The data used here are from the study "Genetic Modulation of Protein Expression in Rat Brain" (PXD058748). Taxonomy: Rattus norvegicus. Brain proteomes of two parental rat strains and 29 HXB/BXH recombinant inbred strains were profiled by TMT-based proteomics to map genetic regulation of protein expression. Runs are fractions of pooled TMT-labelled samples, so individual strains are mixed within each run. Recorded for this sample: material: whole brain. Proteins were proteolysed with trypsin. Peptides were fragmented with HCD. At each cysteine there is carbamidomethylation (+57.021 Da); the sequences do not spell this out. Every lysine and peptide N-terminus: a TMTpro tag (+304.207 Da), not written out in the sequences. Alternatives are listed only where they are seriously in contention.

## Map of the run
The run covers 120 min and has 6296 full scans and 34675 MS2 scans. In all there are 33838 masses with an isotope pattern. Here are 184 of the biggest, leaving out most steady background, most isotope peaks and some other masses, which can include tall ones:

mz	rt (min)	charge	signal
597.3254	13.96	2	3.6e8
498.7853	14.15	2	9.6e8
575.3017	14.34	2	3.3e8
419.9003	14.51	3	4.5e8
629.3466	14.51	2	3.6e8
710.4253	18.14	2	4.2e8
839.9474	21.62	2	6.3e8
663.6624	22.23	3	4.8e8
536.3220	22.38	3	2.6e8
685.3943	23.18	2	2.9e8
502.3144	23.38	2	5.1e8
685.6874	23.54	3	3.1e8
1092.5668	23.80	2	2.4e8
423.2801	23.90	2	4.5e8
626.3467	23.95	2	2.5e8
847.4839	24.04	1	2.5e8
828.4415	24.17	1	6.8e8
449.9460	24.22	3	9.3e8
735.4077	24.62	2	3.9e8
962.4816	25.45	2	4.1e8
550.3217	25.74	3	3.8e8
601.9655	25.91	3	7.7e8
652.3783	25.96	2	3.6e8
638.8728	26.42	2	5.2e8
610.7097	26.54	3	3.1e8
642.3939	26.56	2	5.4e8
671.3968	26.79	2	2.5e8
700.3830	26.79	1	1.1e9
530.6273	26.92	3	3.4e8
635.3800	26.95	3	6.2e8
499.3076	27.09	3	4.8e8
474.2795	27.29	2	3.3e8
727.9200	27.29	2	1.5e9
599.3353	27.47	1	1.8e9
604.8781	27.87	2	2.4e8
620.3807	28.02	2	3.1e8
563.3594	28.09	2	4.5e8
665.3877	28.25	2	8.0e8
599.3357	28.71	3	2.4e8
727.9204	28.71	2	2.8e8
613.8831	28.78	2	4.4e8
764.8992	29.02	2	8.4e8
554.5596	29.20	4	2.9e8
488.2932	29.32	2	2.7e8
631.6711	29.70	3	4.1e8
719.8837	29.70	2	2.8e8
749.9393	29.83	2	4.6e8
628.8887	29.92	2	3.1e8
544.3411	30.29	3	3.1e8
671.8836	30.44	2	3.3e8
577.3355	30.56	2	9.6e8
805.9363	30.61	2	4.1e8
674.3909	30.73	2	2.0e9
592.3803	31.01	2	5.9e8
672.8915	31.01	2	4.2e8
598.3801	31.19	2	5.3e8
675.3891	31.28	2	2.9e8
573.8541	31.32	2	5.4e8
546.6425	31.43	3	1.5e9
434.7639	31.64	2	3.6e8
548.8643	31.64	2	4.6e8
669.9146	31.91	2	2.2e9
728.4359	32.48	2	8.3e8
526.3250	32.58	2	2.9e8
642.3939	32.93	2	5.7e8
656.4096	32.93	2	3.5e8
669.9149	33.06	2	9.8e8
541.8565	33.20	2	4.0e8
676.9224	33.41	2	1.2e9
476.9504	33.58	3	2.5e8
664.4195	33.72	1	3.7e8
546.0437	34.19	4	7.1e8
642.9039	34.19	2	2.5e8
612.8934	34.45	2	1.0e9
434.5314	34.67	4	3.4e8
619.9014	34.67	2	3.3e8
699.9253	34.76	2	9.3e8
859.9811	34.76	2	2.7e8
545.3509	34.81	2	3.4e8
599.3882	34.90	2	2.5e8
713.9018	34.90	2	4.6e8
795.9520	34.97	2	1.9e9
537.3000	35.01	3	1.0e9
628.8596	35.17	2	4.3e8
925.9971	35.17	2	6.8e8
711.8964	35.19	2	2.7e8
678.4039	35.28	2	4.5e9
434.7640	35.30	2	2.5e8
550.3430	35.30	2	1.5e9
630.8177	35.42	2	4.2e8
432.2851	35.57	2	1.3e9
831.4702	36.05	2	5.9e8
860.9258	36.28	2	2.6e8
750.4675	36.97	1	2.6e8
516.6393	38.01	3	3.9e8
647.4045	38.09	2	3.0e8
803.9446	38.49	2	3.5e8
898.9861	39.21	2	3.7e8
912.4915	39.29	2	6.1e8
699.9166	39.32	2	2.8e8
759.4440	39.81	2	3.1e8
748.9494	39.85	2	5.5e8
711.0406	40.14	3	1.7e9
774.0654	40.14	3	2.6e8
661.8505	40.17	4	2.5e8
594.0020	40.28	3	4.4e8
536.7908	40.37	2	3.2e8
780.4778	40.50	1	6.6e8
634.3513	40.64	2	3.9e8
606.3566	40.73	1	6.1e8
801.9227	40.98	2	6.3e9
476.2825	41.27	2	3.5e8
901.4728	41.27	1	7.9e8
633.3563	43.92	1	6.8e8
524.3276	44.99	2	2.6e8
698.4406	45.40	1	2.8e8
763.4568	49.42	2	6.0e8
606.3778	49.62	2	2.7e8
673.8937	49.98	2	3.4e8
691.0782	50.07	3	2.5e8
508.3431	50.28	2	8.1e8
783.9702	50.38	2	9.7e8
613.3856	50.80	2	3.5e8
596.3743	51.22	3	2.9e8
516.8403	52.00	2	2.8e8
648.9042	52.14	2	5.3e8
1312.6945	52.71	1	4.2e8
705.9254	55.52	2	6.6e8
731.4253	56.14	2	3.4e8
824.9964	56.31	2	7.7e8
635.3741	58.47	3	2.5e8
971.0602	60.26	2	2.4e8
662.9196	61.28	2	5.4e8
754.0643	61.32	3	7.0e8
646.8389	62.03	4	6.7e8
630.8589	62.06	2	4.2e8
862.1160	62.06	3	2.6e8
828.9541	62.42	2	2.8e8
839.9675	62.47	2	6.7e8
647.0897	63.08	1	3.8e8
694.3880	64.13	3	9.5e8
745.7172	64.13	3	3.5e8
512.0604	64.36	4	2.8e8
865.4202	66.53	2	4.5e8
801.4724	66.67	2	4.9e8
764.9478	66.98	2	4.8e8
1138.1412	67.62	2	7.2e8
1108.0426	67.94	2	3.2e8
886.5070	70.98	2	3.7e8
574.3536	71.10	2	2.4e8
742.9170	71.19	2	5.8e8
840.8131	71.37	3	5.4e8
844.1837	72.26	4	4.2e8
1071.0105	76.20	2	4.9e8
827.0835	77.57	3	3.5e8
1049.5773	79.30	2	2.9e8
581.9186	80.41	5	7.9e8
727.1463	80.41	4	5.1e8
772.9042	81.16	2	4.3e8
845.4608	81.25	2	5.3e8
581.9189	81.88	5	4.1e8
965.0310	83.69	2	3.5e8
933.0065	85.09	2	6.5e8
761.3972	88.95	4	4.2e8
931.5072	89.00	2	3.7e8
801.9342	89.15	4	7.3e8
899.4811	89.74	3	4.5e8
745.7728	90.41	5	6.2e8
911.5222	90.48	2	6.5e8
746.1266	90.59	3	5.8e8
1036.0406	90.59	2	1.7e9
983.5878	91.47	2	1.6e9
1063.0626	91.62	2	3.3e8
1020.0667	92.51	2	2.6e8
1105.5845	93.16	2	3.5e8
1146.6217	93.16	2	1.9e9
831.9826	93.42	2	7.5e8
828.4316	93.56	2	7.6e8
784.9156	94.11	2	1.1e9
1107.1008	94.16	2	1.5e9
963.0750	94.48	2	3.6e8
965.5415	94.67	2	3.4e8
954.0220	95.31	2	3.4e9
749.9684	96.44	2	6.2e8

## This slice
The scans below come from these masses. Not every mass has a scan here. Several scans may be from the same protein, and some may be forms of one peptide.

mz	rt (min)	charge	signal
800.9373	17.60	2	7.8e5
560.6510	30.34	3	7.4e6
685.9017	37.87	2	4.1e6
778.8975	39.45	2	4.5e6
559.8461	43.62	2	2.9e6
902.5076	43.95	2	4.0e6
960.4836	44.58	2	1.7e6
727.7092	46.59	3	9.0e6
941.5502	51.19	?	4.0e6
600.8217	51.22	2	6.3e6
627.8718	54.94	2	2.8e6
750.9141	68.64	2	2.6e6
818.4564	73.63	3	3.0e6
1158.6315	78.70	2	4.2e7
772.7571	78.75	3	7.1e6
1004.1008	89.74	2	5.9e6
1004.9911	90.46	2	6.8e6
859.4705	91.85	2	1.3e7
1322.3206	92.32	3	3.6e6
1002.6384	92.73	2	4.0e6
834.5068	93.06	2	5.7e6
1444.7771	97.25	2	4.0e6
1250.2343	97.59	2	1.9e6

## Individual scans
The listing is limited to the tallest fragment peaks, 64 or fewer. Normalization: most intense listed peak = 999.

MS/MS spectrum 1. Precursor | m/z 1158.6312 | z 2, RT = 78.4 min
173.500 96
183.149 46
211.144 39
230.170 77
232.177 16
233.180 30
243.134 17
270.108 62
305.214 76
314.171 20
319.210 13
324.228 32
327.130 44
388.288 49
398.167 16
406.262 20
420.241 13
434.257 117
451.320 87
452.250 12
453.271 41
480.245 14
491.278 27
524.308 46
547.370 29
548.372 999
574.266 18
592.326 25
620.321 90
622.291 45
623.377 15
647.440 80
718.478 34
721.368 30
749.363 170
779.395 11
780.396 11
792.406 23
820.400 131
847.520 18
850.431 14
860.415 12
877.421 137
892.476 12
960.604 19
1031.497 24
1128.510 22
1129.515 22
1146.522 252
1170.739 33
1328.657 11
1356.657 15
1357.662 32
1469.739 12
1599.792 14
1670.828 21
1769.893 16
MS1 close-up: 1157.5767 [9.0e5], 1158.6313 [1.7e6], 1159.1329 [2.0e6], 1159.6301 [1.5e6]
Best hit: EGEEAGPGDPLLEAVPK, 99%
Source protein: Hsp90 co-chaperone Cdc37 (Cdc37, Q63692)
Marked peaks: 451.320 y1 | 548.372 y2 | 647.440 y3 | 718.478 y4 | 847.520 y5 | 960.604 y6 | 1170.739 y8 | 434.257 b1 | 491.278 b2 | 620.321 b3 | 749.363 b4 | 820.400 b5 | 877.421 b6 | 1031.497 b8 | 1146.522 b9 | 1356.657 b11 | 1469.739 b12 | 1128.510 b9-H2O | 406.262 a1 | 592.326 a3 | 721.368 a4 | 792.406 a5 | 1328.657 a11 | 183.149 internal PL-CO | 211.144 internal PL | 243.134 internal LE | 270.108 internal PGD | 314.171 internal LEA | 324.228 internal PLL | 327.130 internal GPGD | 453.271 internal PLLE | 480.245 internal PGDPL | 524.308 internal PLLEA | 623.377 internal PLLEAV | 305.214 cleaved tag | 1129.515 b9-H2O isotope

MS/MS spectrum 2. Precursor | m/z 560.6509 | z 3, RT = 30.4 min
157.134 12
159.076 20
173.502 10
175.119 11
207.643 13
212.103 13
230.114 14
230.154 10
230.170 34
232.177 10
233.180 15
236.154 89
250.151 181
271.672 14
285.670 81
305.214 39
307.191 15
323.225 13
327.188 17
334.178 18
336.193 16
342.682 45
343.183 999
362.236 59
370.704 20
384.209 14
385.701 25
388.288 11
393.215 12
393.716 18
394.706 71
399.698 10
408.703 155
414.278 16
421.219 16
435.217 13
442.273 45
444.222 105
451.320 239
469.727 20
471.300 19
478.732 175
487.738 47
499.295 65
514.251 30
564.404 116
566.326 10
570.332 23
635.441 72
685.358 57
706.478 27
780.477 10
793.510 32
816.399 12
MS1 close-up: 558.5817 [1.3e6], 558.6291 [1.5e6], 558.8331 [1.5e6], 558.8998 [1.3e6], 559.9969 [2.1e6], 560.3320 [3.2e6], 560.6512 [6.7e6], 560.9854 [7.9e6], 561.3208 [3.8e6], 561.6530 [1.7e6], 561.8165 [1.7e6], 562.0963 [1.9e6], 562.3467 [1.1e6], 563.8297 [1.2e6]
Best hit: GHADMASAALK, 99%
Source protein: Glycerophosphodiester phosphodiesterase 1 (Gde1, Q9JL55)
Marked peaks: 451.320 y1 | 564.404 y2 | 635.441 y3 | 706.478 y4 | 793.510 y5 | 362.236 b1 | 499.295 b2 | 250.151 b2++ | 570.332 b3 | 285.670 b3++ | 685.358 b4 | 343.183 b4++ | 816.399 b5 | 408.703 b5++ | 444.222 b6++ | 487.738 b7++ | 334.178 b4-H2O++ | 399.698 b5-H2O++ | 435.217 b6-H2O++ | 478.732 b7-H2O++ | 514.251 b8-H2O++ | 471.300 a2 | 159.076 internal AS | 212.103 internal ASA-H2O | 230.114 internal ASA | 305.214 cleaved tag

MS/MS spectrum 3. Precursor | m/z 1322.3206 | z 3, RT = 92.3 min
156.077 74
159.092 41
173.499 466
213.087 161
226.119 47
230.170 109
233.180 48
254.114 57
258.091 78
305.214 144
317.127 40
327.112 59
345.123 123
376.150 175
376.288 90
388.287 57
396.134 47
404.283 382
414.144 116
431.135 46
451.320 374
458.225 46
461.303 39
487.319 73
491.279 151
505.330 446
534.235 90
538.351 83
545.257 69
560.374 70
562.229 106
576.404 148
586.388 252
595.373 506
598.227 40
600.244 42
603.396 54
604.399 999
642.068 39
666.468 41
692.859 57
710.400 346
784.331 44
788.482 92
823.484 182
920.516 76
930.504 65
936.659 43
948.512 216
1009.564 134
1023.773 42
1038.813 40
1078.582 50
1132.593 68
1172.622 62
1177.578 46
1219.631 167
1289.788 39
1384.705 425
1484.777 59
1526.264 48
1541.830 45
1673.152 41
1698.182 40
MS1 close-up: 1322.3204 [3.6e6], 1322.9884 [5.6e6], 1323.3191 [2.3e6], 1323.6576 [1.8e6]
Best hit: VTVPSCPSSPCSSVTSSTENLVPDYWIDGSK, 99%
Source protein: Calcium/calmodulin-dependent protein kinase type IV (Camk4, P13234)
Marked peaks: 451.320 y1 | 538.351 y2 | 595.373 y3 | 710.400 y4 | 823.484 y5 | 1009.564 y6 | 1172.622 y7 | 1384.705 y9 | 692.859 y9++ | 404.283 b1 | 505.330 b2 | 604.399 b3 | 788.482 b5 | 948.512 b6 | 1132.593 b8 | 1219.631 b9 | 487.319 b2-H2O | 586.388 b3-H2O | 930.504 b6-H2O | 376.288 a1 | 576.404 a3 | 920.516 a6 | 213.087 internal PD | 258.091 internal CP | 327.112 internal PSC-H2O | 345.123 internal PSC | 376.150 internal PDY | 458.225 internal TENL | 562.229 internal PDYW | 159.092 W immonium | 305.214 cleaved tag

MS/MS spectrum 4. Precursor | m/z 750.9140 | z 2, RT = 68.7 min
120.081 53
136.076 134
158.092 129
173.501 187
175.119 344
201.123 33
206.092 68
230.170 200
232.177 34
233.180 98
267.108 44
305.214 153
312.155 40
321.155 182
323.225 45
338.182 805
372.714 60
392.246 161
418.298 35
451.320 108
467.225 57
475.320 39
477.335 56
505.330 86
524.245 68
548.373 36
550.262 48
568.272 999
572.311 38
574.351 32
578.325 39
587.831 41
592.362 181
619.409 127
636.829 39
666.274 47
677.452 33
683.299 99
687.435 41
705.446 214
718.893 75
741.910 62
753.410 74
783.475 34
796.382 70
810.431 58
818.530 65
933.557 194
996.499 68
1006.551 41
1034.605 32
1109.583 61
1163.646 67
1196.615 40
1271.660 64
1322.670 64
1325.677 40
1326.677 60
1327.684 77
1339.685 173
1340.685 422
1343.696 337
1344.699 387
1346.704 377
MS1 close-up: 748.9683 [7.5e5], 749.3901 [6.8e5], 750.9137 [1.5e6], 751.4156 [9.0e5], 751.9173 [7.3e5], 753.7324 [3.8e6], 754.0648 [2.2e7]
Best hit: SLSLLDTEYR, 99%
Source protein: Immunoglobulin superfamily member 21 (Igsf21, M0RAS4)
Marked peaks: 175.119 y1 | 338.182 y2 | 467.225 y3 | 568.272 y4 | 683.299 y5 | 796.382 y6 | 996.499 y8 | 1109.583 y9 | 392.246 b1 | 505.330 b2 | 592.362 b3 | 705.446 b4 | 818.530 b5 | 933.557 b6 | 1034.605 b7 | 1163.646 b8 | 158.092 y1-NH3 | 321.155 y2-NH3 | 550.262 y4-H2O | 666.274 y5-NH3 | 574.351 b3-H2O | 687.435 b4-H2O | 477.335 a2 | 677.452 a4 | 741.910 parent-H2O++ | 201.123 internal LS | 136.076 Y immonium | 305.214 cleaved tag

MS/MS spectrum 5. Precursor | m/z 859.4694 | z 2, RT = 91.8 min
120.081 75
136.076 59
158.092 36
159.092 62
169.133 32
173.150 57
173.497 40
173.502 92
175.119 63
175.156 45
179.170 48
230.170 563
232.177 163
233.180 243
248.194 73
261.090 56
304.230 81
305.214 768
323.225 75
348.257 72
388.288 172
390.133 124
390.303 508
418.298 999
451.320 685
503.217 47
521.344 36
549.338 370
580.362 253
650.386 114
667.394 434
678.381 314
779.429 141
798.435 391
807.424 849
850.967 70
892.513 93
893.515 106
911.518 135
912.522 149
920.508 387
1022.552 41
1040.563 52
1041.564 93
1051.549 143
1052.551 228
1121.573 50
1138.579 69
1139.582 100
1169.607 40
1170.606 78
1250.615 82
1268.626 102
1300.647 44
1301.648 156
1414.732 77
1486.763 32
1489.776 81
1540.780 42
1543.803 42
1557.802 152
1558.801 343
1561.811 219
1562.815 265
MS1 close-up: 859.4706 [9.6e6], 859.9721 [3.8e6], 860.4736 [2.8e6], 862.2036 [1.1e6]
Best hit: LMEEIMSEK, 99%
Source protein: Probable ATP-dependent RNA helicase DDX5 (Ddx5, A0A8I6G4Y3)
Marked peaks: 451.320 y1 | 580.362 y2 | 667.394 y3 | 798.435 y4 | 911.518 y5 | 1040.563 y6 | 1169.607 y7 | 1300.647 y8 | 418.298 b1 | 549.338 b2 | 678.381 b3 | 807.424 b4 | 920.508 b5 | 1051.549 b6 | 1138.579 b7 | 893.515 y5-H2O | 1022.552 y6-H2O | 390.303 a1 | 521.344 a2 | 650.386 a3 | 779.429 a4 | 892.513 a5 | 261.090 internal ME | 390.133 internal MEE | 503.217 internal MEEI | 305.214 cleaved tag | 912.522 y5 isotope

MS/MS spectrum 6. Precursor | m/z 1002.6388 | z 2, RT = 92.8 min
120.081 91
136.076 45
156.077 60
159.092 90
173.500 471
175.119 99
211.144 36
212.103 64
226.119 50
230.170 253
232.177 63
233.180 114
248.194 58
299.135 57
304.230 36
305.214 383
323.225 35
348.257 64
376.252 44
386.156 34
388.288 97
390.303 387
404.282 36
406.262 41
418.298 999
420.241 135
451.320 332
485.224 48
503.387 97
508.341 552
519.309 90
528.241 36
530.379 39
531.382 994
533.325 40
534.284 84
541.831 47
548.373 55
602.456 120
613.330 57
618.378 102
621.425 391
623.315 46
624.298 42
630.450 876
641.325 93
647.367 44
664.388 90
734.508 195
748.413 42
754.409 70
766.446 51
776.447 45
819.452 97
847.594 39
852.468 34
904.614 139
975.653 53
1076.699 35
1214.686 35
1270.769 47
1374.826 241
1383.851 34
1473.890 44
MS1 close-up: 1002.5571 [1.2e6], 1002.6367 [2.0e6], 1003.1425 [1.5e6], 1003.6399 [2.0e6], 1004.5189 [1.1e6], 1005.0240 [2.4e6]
Best hit: IIVPNSTAGLIIGK, 50% or LIVPNSTAGLIIGK, 50%
Source protein: RNA-binding protein Nova-1 (Nova1, Q80WA4)
Marked peaks for the first candidate: 451.320 y1 | 508.341 y2 | 621.425 y3 | 734.508 y4 | 847.594 y5 | 904.614 y6 | 975.653 y7 | 1076.699 y8 | 1374.826 y11 | 1473.890 y12 | 418.298 b1 | 531.382 b2 | 630.450 b3 | 1270.769 b10 | 1383.851 b11 | 390.303 a1 | 503.387 a2 | 602.456 a3 | 212.103 internal PN | 299.135 internal PNS | 528.241 internal PNSTAG | 305.214 cleaved tag

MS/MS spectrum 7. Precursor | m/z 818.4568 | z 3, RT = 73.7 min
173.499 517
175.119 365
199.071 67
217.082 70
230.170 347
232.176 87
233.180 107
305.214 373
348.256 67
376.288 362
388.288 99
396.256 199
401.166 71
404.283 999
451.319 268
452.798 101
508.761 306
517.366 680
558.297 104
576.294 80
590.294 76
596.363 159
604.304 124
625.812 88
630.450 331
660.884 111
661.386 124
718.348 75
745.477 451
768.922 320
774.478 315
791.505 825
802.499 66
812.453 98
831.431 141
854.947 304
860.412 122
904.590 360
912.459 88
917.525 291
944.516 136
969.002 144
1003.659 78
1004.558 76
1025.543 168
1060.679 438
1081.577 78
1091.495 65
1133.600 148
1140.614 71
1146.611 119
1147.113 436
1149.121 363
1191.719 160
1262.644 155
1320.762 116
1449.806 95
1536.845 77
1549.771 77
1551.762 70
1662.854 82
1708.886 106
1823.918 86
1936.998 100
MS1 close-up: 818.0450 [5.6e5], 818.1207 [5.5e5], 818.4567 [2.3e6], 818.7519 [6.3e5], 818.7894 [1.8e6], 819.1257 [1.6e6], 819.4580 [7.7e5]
Best hit: VILDGDSEEMGVIPSKR, 99%
Source protein: Disks large homolog 2 (Dlg2, Q63622)
Marked peaks: 175.119 y1 | 791.505 y4 | 396.256 y4++ | 904.590 y5 | 452.798 y5++ | 1003.659 y6 | 1060.679 y7 | 1191.719 y8 | 596.363 y8++ | 1320.762 y9 | 660.884 y9++ | 1449.806 y10 | 1536.845 y11 | 768.922 y11++ | 1708.886 y13 | 854.947 y13++ | 1823.918 y14 | 912.459 y14++ | 1936.998 y15 | 969.002 y15++ | 1025.543 y16++ | 404.283 b1 | 517.366 b2 | 630.450 b3 | 745.477 b4 | 802.499 b5 | 917.525 b6 | 1004.558 b7 | 1133.600 b8 | 1262.644 b9 | 1549.771 b12 | 1662.854 b13 | 774.478 y4-NH3 | 376.288 a1 | 812.453 parent-H2O+++ | 199.071 internal SE-H2O | 217.082 internal SE | 401.166 internal LDGD | 305.214 cleaved tag | 661.386 y9++ isotope

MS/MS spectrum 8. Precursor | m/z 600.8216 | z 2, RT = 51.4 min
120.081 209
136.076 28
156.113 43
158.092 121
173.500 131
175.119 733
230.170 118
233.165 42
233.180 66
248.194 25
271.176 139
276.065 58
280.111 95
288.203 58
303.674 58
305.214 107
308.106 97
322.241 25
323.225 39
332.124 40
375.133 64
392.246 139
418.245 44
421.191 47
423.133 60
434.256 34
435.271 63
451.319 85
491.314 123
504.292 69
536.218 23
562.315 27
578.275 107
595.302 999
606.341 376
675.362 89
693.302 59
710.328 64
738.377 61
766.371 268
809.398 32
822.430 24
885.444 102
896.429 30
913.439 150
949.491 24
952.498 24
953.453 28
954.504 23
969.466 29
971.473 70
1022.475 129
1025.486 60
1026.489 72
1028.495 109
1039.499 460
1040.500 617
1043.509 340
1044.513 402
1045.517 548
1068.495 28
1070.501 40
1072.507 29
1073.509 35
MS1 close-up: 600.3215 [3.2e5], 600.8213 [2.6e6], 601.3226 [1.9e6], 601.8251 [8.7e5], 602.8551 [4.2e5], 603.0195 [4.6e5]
Best hit: SVDCFLR, 99%
Source protein: Syntaxin binding protein 3 (Stxbp3, Q99PV2)
Marked peaks: 175.119 y1 | 288.203 y2 | 435.271 y3 | 595.302 y4 | 710.328 y5 | 809.398 y6 | 392.246 b1 | 491.314 b2 | 606.341 b3 | 766.371 b4 | 913.439 b5 | 158.092 y1-NH3 | 271.176 y2-NH3 | 418.245 y3-NH3 | 578.275 y4-NH3 | 693.302 y5-NH3 | 738.377 a4 | 885.444 a5 | 276.065 internal DC | 280.111 internal CF-CO | 308.106 internal CF | 375.133 internal VDC | 421.191 internal CFL | 423.133 internal DCF | 536.218 internal DCFL | 120.081 F immonium | 305.214 cleaved tag

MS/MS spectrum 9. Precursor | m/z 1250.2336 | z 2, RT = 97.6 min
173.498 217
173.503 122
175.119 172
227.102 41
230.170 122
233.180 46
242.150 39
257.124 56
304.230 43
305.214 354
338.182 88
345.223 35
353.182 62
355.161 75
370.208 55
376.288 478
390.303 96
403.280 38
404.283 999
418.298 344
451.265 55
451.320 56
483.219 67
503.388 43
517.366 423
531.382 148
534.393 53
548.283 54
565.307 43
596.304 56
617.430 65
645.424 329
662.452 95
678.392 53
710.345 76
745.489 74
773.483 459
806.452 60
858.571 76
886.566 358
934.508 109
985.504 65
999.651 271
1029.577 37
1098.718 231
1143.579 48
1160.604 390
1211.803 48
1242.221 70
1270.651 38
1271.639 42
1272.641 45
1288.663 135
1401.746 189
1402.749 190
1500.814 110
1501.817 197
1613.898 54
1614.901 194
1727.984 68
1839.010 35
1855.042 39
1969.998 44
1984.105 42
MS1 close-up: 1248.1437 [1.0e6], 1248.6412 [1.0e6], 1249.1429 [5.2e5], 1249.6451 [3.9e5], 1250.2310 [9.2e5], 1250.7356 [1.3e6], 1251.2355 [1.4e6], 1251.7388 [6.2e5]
Best hit: VLQQLLVLQPEQQLNIYR, 99%
Source protein: Phosphatidate cytidylyltransferase 1 (Cds1, O35052)
Marked peaks: 175.119 y1 | 338.182 y2 | 451.265 y3 | 565.307 y4 | 678.392 y5 | 806.452 y6 | 934.508 y7 | 1160.604 y9 | 1288.663 y10 | 1401.746 y11 | 1500.814 y12 | 1613.898 y13 | 1855.042 y15 | 404.283 b1 | 517.366 b2 | 645.424 b3 | 773.483 b4 | 886.566 b5 | 999.651 b6 | 1098.718 b7 | 1211.803 b8 | 548.283 y4-NH3 | 1143.579 y9-NH3 | 1270.651 y10-H2O | 1271.639 y10-NH3 | 376.288 a1 | 617.430 a3 | 745.489 a4 | 858.571 a5 | 227.102 internal PE | 242.150 internal LQ | 257.124 internal QQ | 355.161 internal QPE | 370.208 internal LQQ | 483.219 internal QPEQ | 596.304 internal PEQQL | 710.345 internal PEQQLN | 305.214 cleaved tag | 1272.641 y10-NH3 isotope | 1402.749 y11 isotope | 1501.817 y12 isotope

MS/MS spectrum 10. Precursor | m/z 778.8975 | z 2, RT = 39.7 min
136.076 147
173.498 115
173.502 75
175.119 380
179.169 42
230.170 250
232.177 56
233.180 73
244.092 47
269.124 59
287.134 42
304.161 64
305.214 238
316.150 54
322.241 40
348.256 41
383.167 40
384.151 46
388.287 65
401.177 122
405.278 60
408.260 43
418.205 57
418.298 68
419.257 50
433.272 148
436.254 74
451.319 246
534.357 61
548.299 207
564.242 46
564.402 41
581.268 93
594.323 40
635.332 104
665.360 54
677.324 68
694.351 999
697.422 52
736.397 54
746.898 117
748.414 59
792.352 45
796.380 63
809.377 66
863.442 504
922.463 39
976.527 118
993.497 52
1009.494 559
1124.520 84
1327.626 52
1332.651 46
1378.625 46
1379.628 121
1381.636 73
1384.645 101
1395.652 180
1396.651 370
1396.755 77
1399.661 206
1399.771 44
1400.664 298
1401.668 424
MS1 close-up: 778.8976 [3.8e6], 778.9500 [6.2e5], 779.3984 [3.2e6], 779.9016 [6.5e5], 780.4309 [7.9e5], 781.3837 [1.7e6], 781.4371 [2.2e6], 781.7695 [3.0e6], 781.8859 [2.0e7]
Best hit: QDSLDIYNER, 99%
Source protein: Striatin interacting protein 2 (Strip2, A0A8I6G7M4)
Marked peaks: 175.119 y1 | 304.161 y2 | 418.205 y3 | 581.268 y4 | 694.351 y5 | 809.377 y6 | 922.463 y7 | 1009.494 y8 | 1124.520 y9 | 433.272 b1 | 548.299 b2 | 635.332 b3 | 748.414 b4 | 863.442 b5 | 976.527 b6 | 287.134 y2-NH3 | 401.177 y3-NH3 | 564.242 y4-NH3 | 677.324 y5-NH3 | 792.352 y6-NH3 | 405.278 a1 | 244.092 internal NE | 316.150 internal DSL | 136.076 Y immonium | 305.214 cleaved tag

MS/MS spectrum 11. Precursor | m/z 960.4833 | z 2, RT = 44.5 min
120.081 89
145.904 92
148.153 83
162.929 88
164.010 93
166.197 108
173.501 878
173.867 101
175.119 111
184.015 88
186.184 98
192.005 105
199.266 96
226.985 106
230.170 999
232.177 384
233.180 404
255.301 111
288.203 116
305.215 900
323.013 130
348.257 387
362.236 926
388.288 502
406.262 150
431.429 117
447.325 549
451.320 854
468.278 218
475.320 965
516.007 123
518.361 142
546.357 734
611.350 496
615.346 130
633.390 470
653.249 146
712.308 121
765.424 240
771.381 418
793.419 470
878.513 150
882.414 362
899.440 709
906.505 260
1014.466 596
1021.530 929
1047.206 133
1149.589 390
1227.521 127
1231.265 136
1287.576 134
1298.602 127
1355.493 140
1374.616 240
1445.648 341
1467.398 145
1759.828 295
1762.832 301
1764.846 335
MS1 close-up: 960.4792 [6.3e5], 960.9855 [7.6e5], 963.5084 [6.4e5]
Best hit: GIASCIDQCCK, 99%
Source protein: Sorting nexin 7 (Snx7, F7EXP7)
Marked peaks: 451.320 y1 | 611.350 y2 | 771.381 y3 | 899.440 y4 | 1014.466 y5 | 1287.576 y7 | 1374.616 y8 | 1445.648 y9 | 362.236 b1 | 475.320 b2 | 546.357 b3 | 633.390 b4 | 793.419 b5 | 906.505 b6 | 1021.530 b7 | 1149.589 b8 | 882.414 y4-NH3 | 447.325 a2 | 518.361 a3 | 765.424 a5 | 878.513 a6 | 305.215 cleaved tag

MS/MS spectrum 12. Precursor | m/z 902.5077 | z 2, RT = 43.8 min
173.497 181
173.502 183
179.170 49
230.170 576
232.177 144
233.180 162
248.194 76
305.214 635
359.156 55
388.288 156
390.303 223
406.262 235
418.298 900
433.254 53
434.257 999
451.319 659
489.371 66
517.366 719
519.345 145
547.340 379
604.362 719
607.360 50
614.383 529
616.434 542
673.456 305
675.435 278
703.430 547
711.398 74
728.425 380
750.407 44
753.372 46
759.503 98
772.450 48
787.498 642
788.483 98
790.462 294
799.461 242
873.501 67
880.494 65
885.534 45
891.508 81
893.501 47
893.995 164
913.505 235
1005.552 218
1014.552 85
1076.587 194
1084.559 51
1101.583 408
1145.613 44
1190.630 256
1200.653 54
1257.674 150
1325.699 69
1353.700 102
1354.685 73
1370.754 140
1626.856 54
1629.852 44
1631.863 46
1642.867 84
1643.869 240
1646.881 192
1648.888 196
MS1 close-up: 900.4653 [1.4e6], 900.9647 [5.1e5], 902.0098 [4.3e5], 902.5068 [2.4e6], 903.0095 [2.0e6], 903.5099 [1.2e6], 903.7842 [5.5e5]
Best hit: ELGVSTNANYK, 99%
Source protein: Ubiquitin-like domain-containing CTD phosphatase 1 (Ublcp1, Q5FWT7)
Marked peaks: 451.319 y1 | 614.383 y2 | 728.425 y3 | 799.461 y4 | 913.505 y5 | 1014.552 y6 | 1101.583 y7 | 1200.653 y8 | 1257.674 y9 | 1370.754 y10 | 434.257 b1 | 547.340 b2 | 604.362 b3 | 703.430 b4 | 790.462 b5 | 891.508 b6 | 1005.552 b7 | 1076.587 b8 | 1190.630 b9 | 1353.700 b10 | 711.398 y3-NH3 | 1084.559 y7-NH3 | 772.450 b5-H2O | 873.501 b6-H2O | 406.262 a1 | 519.345 a2 | 675.435 a4 | 1325.699 a10 | 893.501 parent-H2O++ | 893.995 parent-NH3++ | 305.214 cleaved tag

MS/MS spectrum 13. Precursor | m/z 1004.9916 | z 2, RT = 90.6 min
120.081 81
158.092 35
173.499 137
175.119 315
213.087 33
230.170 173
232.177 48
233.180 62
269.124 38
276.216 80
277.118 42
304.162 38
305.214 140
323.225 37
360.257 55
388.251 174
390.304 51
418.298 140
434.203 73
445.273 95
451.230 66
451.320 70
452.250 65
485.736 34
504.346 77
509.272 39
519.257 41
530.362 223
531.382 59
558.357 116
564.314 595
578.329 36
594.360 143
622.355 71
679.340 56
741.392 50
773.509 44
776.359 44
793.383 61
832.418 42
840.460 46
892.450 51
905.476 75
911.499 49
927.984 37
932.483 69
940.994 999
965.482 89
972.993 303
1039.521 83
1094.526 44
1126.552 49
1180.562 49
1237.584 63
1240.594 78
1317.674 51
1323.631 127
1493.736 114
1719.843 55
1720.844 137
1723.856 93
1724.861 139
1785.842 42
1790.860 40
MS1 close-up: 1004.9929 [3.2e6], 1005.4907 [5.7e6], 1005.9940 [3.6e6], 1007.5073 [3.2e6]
Best hit: M[Oxidation]GIM[Oxidation]NSFVNDIFER, 99%
Source protein: Histone H2B type 1 (Q00715)
Marked peaks: 175.119 y1 | 304.162 y2 | 451.230 y3 | 564.314 y4 | 679.340 y5 | 793.383 y6 | 892.450 y7 | 1039.521 y8 | 1126.552 y9 | 1240.594 y10 | 452.250 b1 | 509.272 b2 | 622.355 b3 | 158.092 y1-NH3 | 434.203 y3-NH3 | 776.359 y6-NH3 | 1323.631 y11-CH4SO | 1493.736 y13-CH4SO | 445.273 b2-CH4SO | 558.357 b3-CH4SO | 594.360 a3 | 972.993 parent-CH4SO++ | 120.081 F immonium | 305.214 cleaved tag

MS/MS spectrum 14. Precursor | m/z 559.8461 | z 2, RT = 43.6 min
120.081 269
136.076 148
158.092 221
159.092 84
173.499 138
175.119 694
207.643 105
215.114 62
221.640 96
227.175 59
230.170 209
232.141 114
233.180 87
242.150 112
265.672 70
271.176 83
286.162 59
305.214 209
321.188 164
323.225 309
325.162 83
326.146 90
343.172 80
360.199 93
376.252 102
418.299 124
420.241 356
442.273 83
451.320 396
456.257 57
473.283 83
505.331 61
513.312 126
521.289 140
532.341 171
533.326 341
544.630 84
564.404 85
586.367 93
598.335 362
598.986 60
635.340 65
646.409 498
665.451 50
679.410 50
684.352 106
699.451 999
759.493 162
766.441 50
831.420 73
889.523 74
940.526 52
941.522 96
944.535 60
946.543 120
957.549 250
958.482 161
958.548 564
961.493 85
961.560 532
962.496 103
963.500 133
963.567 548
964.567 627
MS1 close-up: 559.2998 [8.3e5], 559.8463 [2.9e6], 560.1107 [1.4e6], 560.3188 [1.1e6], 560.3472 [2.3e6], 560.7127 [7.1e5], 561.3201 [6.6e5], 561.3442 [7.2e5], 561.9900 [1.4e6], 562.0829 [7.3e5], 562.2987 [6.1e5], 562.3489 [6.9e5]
Best hit: DILLQGR, 99%
Source protein: GRAM domain containing 1B (Gramd1b, A0ABK0LIC7)
Marked peaks: 175.119 y1 | 232.141 y2 | 360.199 y3 | 473.283 y4 | 586.367 y5 | 699.451 y6 | 420.241 b1 | 533.326 b2 | 646.409 b3 | 759.493 b4 | 158.092 y1-NH3 | 215.114 y2-NH3 | 343.172 y3-NH3 | 456.257 y4-NH3 | 505.331 a2 | 305.214 cleaved tag

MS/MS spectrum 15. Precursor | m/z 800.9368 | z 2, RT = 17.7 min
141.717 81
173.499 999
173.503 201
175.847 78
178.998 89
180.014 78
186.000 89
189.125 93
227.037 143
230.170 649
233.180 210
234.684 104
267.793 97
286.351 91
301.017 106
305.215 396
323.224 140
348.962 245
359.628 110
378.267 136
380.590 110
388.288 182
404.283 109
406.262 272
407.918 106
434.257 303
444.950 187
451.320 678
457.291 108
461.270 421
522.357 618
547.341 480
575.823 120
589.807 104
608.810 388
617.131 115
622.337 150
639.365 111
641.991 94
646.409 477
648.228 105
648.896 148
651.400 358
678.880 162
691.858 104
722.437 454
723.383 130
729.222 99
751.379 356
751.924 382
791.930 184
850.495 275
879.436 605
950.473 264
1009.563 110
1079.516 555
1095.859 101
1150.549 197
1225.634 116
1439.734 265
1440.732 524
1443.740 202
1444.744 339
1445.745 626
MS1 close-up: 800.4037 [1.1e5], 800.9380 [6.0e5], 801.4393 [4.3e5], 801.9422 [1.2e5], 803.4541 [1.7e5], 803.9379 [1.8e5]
Best hit: TSEEQAEAK, 99%
Source protein: Geranylgeranyl transferase type-2 subunit alpha (Rabggta, Q08602)
Marked peaks: 451.320 y1 | 522.357 y2 | 651.400 y3 | 722.437 y4 | 850.495 y5 | 406.262 b1 | 622.337 b3 | 751.379 b4 | 879.436 b5 | 950.473 b6 | 1079.516 b7 | 1150.549 b8 | 378.267 a1 | 723.383 a4 | 791.930 parent-H2O++ | 305.215 cleaved tag

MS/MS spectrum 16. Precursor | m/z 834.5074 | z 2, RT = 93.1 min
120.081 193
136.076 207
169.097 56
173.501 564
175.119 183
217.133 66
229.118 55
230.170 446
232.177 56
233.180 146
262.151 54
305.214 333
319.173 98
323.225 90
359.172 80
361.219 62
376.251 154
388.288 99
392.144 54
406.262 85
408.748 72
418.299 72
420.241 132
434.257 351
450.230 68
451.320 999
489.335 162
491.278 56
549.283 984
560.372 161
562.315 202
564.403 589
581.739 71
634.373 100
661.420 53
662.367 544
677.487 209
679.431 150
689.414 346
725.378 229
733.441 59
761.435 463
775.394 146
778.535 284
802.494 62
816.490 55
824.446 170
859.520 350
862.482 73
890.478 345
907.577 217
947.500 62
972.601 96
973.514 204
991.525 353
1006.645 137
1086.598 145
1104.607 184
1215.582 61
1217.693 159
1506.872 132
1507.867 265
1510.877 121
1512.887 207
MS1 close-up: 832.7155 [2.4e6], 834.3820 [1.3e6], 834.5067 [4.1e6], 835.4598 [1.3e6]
Best hit: EDIVETLLK, 99%
Source protein: Guanylate-binding protein 2 (Gbp2, Q63663)
Marked peaks: 451.320 y1 | 564.403 y2 | 677.487 y3 | 778.535 y4 | 907.577 y5 | 1006.645 y6 | 560.372 y7++ | 434.257 b1 | 549.283 b2 | 662.367 b3 | 761.435 b4 | 890.478 b5 | 991.525 b6 | 1104.607 b7 | 1217.693 b8 | 973.514 b6-H2O | 1086.598 b7-H2O | 406.262 a1 | 634.373 a3 | 733.441 a4 | 862.482 a5 | 229.118 internal DI | 305.214 cleaved tag

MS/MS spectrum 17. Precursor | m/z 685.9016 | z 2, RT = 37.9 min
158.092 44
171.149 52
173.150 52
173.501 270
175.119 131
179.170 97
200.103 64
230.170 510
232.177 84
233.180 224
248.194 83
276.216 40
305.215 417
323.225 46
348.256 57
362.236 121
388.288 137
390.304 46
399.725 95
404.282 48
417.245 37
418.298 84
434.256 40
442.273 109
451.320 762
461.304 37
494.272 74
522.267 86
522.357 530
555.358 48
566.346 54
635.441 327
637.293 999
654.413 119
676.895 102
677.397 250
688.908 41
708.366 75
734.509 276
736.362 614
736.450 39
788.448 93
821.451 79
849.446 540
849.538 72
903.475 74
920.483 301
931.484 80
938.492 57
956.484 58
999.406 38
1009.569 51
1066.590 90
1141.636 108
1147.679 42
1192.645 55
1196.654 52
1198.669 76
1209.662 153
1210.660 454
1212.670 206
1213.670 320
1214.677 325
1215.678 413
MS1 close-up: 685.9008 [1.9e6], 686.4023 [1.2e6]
Best hit: GCDVLAK, 99%
Source protein: Probable ATP-dependent RNA helicase DDX23 (Ddx23, A6KC96)
Marked peaks: 451.320 y1 | 522.357 y2 | 635.441 y3 | 734.509 y4 | 849.538 y5 | 1009.569 y6 | 362.236 b1 | 522.267 b2 | 637.293 b3 | 736.362 b4 | 849.446 b5 | 920.483 b6 | 494.272 a2 | 708.366 a4 | 821.451 a5 | 676.895 parent-H2O++ | 305.215 cleaved tag

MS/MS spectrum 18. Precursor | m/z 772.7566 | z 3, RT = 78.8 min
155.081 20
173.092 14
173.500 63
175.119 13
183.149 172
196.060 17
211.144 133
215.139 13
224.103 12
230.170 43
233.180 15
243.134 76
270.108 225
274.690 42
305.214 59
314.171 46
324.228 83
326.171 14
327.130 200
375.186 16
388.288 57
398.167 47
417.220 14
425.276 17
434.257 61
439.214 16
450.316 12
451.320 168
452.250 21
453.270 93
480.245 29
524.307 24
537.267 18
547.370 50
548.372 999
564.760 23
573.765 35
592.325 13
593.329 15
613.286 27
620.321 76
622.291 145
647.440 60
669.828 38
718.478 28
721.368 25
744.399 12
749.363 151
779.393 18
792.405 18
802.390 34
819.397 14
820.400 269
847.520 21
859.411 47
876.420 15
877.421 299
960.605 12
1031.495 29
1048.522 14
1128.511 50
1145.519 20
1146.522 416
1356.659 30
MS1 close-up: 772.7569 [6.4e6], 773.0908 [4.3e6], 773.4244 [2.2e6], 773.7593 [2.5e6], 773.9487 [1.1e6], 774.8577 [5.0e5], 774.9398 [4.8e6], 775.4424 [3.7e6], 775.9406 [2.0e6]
Same neutral mass as scan 1, at another charge and at about the same time. Recurring here: scan 1's b9, b11, y1, y2, y3, y4, y5 and y6.
Best hit: EGEEAGPGDPLLEAVPK, 99%
Source protein: Hsp90 co-chaperone Cdc37 (Cdc37, Q63692)
Marked peaks: 451.320 y1 | 548.372 y2 | 274.690 y2++ | 647.440 y3 | 324.228 y3++ | 718.478 y4 | 847.520 y5 | 960.605 y6 | 434.257 b1 | 620.321 b3 | 749.363 b4 | 820.400 b5 | 877.421 b6 | 1031.495 b8 | 1146.522 b9 | 1356.659 b11 | 802.390 b5-H2O | 859.411 b6-H2O | 1128.511 b9-H2O | 592.325 a3 | 721.368 a4 | 792.405 a5 | 155.081 internal GP | 183.149 internal PL-CO | 211.144 internal PL | 215.139 internal LE-CO | 243.134 internal LE | 270.108 internal PGD | 314.171 internal LEA | 326.171 internal DPL | 327.130 internal GPGD | 453.270 internal PLLE | 480.245 internal PGDPL | 524.307 internal PLLEA | 593.329 internal PGDPLL | 305.214 cleaved tag

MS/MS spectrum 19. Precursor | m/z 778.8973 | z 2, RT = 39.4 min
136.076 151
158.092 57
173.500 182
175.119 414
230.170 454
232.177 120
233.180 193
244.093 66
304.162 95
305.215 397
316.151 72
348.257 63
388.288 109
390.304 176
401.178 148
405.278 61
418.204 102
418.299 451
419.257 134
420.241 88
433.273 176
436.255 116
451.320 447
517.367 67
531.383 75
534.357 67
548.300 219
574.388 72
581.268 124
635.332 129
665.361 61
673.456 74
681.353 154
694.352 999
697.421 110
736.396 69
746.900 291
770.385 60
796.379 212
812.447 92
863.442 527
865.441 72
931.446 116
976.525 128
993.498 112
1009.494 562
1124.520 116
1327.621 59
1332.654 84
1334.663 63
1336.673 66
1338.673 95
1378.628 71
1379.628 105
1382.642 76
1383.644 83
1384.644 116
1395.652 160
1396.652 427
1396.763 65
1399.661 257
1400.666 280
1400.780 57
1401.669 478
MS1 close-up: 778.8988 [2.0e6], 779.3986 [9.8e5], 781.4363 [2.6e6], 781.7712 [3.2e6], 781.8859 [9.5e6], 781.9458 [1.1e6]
Same precursor as scan 10 and at about the same time. The peaks in common include that scan's b6, y1, y2, y3, y4, y5, y8 and y9.
Best hit: QDSLDIYNER, 99%
Source protein: Striatin interacting protein 2 (Strip2, A0A8I6G7M4)
Marked peaks: 175.119 y1 | 304.162 y2 | 418.204 y3 | 581.268 y4 | 694.352 y5 | 1009.494 y8 | 1124.520 y9 | 433.273 b1 | 548.300 b2 | 635.332 b3 | 863.442 b5 | 976.525 b6 | 158.092 y1-NH3 | 401.178 y3-NH3 | 405.278 a1 | 770.385 parent-NH3++ | 316.151 internal DSL | 136.076 Y immonium | 305.215 cleaved tag

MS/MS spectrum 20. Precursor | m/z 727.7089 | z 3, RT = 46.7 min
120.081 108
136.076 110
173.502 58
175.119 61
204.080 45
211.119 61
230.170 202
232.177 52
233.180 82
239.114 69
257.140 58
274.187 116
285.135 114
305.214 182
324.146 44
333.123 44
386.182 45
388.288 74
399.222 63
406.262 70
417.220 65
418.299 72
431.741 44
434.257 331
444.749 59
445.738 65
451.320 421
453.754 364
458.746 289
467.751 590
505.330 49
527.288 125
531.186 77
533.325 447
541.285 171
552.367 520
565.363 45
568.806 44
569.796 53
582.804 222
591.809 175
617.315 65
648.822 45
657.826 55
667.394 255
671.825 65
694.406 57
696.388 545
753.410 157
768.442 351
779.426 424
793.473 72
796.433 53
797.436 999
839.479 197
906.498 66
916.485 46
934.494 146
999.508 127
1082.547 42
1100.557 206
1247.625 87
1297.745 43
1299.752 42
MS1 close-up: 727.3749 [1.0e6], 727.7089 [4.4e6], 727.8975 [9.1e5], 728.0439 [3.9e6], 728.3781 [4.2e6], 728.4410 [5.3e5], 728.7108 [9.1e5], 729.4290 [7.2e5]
Best hit: EVYTHFTCATDTK, 99%
Source protein: Guanine nucleotide-binding protein G(i) subunit alpha-3 (Gnai3, P08753)
Marked peaks: 451.320 y1 | 552.367 y2 | 667.394 y3 | 768.442 y4 | 839.479 y5 | 999.508 y6 | 1100.557 y7 | 1247.625 y8 | 434.257 b1 | 533.325 b2 | 696.388 b3 | 797.436 b4 | 934.494 b5 | 467.751 b5++ | 541.285 b6++ | 591.809 b7++ | 671.825 b8++ | 1082.547 y7-H2O | 779.426 b4-H2O | 916.485 b5-H2O | 458.746 b5-H2O++ | 582.804 b7-H2O++ | 406.262 a1 | 505.330 a2 | 906.498 a5 | 211.119 internal TH-CO | 239.114 internal TH | 257.140 internal HF-CO | 285.135 internal HF | 333.123 internal TCA | 386.182 internal THF | 120.081 F immonium | 136.076 Y immonium | 305.214 cleaved tag

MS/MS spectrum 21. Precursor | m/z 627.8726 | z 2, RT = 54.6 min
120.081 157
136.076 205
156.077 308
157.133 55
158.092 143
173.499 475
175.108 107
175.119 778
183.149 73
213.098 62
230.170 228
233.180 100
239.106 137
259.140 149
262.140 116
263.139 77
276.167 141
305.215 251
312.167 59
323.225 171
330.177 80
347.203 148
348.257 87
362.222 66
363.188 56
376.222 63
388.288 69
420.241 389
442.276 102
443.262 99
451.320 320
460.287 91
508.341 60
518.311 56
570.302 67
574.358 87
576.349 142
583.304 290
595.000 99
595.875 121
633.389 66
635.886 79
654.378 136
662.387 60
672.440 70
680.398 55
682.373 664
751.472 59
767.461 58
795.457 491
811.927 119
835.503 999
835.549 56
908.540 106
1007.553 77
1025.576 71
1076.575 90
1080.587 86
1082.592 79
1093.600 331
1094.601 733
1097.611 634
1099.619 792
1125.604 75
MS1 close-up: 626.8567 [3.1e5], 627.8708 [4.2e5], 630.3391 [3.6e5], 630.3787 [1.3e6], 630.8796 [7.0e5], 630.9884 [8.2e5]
Best hit: DYVILATR, 99%
Source protein: Protein odr-4 homolog (Odr4, A0A8I6AVP7)
Marked peaks: 175.119 y1 | 276.167 y2 | 347.203 y3 | 460.287 y4 | 672.440 y6 | 835.503 y7 | 420.241 b1 | 583.304 b2 | 682.373 b3 | 795.457 b4 | 908.540 b5 | 158.092 y1-NH3 | 259.140 y2-NH3 | 330.177 y3-NH3 | 442.276 y4-H2O | 443.262 y4-NH3 | 654.378 a3 | 767.461 a4 | 263.139 internal YV | 376.222 internal YVI | 136.076 Y immonium | 305.215 cleaved tag

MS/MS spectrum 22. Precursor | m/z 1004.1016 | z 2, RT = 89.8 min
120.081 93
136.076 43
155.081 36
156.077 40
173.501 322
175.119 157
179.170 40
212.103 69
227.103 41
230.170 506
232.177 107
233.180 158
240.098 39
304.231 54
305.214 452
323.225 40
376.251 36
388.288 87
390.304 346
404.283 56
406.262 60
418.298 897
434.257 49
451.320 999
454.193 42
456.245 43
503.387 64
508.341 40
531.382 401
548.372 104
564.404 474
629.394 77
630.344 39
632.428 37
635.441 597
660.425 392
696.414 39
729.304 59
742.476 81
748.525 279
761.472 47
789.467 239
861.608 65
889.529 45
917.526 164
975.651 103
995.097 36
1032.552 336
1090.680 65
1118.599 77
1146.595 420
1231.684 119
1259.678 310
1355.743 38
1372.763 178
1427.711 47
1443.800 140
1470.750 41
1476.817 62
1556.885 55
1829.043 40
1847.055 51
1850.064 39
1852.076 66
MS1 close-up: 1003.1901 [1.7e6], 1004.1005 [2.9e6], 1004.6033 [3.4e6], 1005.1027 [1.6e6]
Best hit: LIEEQDNIIALK, 99%
Source protein: Guanylate-binding protein 2 (Gbp2, Q63663)
Marked peaks: 451.320 y1 | 564.404 y2 | 635.441 y3 | 748.525 y4 | 861.608 y5 | 975.651 y6 | 1090.680 y7 | 1476.817 y10 | 418.298 b1 | 531.382 b2 | 660.425 b3 | 789.467 b4 | 917.526 b5 | 1032.552 b6 | 1146.595 b7 | 1259.678 b8 | 1372.763 b9 | 1443.800 b10 | 1556.885 b11 | 1355.743 b9-NH3 | 390.304 a1 | 503.387 a2 | 632.428 a3 | 761.472 a4 | 889.529 a5 | 1118.599 a7 | 1231.684 a8 | 995.097 parent-H2O++ | 456.245 internal DNII | 305.214 cleaved tag

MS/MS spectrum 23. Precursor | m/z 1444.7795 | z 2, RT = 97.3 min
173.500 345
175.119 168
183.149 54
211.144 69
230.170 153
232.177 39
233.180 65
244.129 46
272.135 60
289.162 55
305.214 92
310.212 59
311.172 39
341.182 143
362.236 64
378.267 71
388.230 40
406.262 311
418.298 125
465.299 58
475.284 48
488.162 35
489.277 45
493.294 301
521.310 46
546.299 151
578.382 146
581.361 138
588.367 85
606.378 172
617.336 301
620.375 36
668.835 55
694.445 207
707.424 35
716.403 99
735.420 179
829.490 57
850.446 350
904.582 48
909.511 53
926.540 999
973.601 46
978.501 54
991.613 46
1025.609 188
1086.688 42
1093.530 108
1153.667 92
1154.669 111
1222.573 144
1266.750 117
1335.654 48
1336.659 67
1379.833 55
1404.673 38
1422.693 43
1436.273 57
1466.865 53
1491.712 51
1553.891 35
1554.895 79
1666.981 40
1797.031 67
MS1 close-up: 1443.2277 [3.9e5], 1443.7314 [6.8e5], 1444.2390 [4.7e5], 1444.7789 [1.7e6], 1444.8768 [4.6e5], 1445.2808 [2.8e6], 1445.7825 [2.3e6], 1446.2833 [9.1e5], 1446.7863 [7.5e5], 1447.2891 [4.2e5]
Best hit: TSIEDQDELSSLLQVPLVAGTVNR, 99%
Source protein: Eukaryotic translation initiation factor 6 (Eif6, Q3KRD8)
Marked peaks: 175.119 y1 | 289.162 y2 | 388.230 y3 | 489.277 y4 | 546.299 y5 | 617.336 y6 | 716.403 y7 | 829.490 y8 | 926.540 y9 | 1025.609 y10 | 1153.667 y11 | 1266.750 y12 | 1379.833 y13 | 1466.865 y14 | 1553.891 y15 | 1666.981 y16 | 406.262 b1 | 493.294 b2 | 606.378 b3 | 735.420 b4 | 850.446 b5 | 978.501 b6 | 1093.530 b7 | 1222.573 b8 | 1335.654 b9 | 1422.693 b10 | 272.135 y2-NH3 | 909.511 y9-NH3 | 475.284 b2-H2O | 588.367 b3-H2O | 1404.673 b10-H2O | 1491.712 b11-H2O | 378.267 a1 | 465.299 a2 | 578.382 a3 | 707.424 a4 | 1436.273 parent-NH3++ | 183.149 internal PL-CO | 211.144 internal PL | 310.212 internal VPL | 488.162 internal EDQD | 305.214 cleaved tag | 1154.669 y11 isotope | 1336.659 b9 isotope

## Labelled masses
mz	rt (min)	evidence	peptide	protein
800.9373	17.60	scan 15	TSEEQAEAK	Rabggta
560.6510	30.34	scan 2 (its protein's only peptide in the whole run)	GHADMASAALK	Gde1 (rests on one peptide)
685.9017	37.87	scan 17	GCDVLAK	Ddx23
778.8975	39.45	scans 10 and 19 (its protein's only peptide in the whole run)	QDSLDIYNER	Strip2 (rests on one peptide)
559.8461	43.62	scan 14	DILLQGR	Gramd1b
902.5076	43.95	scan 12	ELGVSTNANYK	Ublcp1
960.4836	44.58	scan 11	GIASCIDQCCK	Snx7
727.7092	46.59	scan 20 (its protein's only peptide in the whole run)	EVYTHFTCATDTK	Gnai3 (rests on one peptide)
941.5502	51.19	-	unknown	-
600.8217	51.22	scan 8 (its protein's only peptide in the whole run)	SVDCFLR	Stxbp3 (rests on one peptide)
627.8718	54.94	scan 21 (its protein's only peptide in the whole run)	DYVILATR	Odr4 (rests on one peptide)
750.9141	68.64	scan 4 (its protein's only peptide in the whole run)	SLSLLDTEYR	Igsf21 (rests on one peptide)
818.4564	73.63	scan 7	VILDGDSEEMGVIPSKR	Dlg2
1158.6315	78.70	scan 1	EGEEAGPGDPLLEAVPK	Cdc37
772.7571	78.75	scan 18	EGEEAGPGDPLLEAVPK	Cdc37
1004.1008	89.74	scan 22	LIEEQDNIIALK	Gbp2
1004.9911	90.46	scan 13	M[Oxidation]GIM[Oxidation]NSFVNDIFER	Histone H2B type 1 (Q00715)
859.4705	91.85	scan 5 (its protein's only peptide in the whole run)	LMEEIMSEK	Ddx5 (rests on one peptide)
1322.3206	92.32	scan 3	VTVPSCPSSPCSSVTSSTENLVPDYWIDGSK	Camk4
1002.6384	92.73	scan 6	IIVPNSTAGLIIGK (I or L uncertain)	Nova1
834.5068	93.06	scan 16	EDIVETLLK	Gbp2
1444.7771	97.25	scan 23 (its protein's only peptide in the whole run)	TSIEDQDELSSLLQVPLVAGTVNR	Eif6 (rests on one peptide)
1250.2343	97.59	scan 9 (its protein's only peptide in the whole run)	VLQQLLVLQPEQQLNIYR	Cds1 (rests on one peptide)

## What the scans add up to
- Scans 16 and 22: 2 peptides of Guanylate-binding protein 2 (Gbp2, Q63663). These scans cover residues 467-475 and 540-551 of its 589 residues.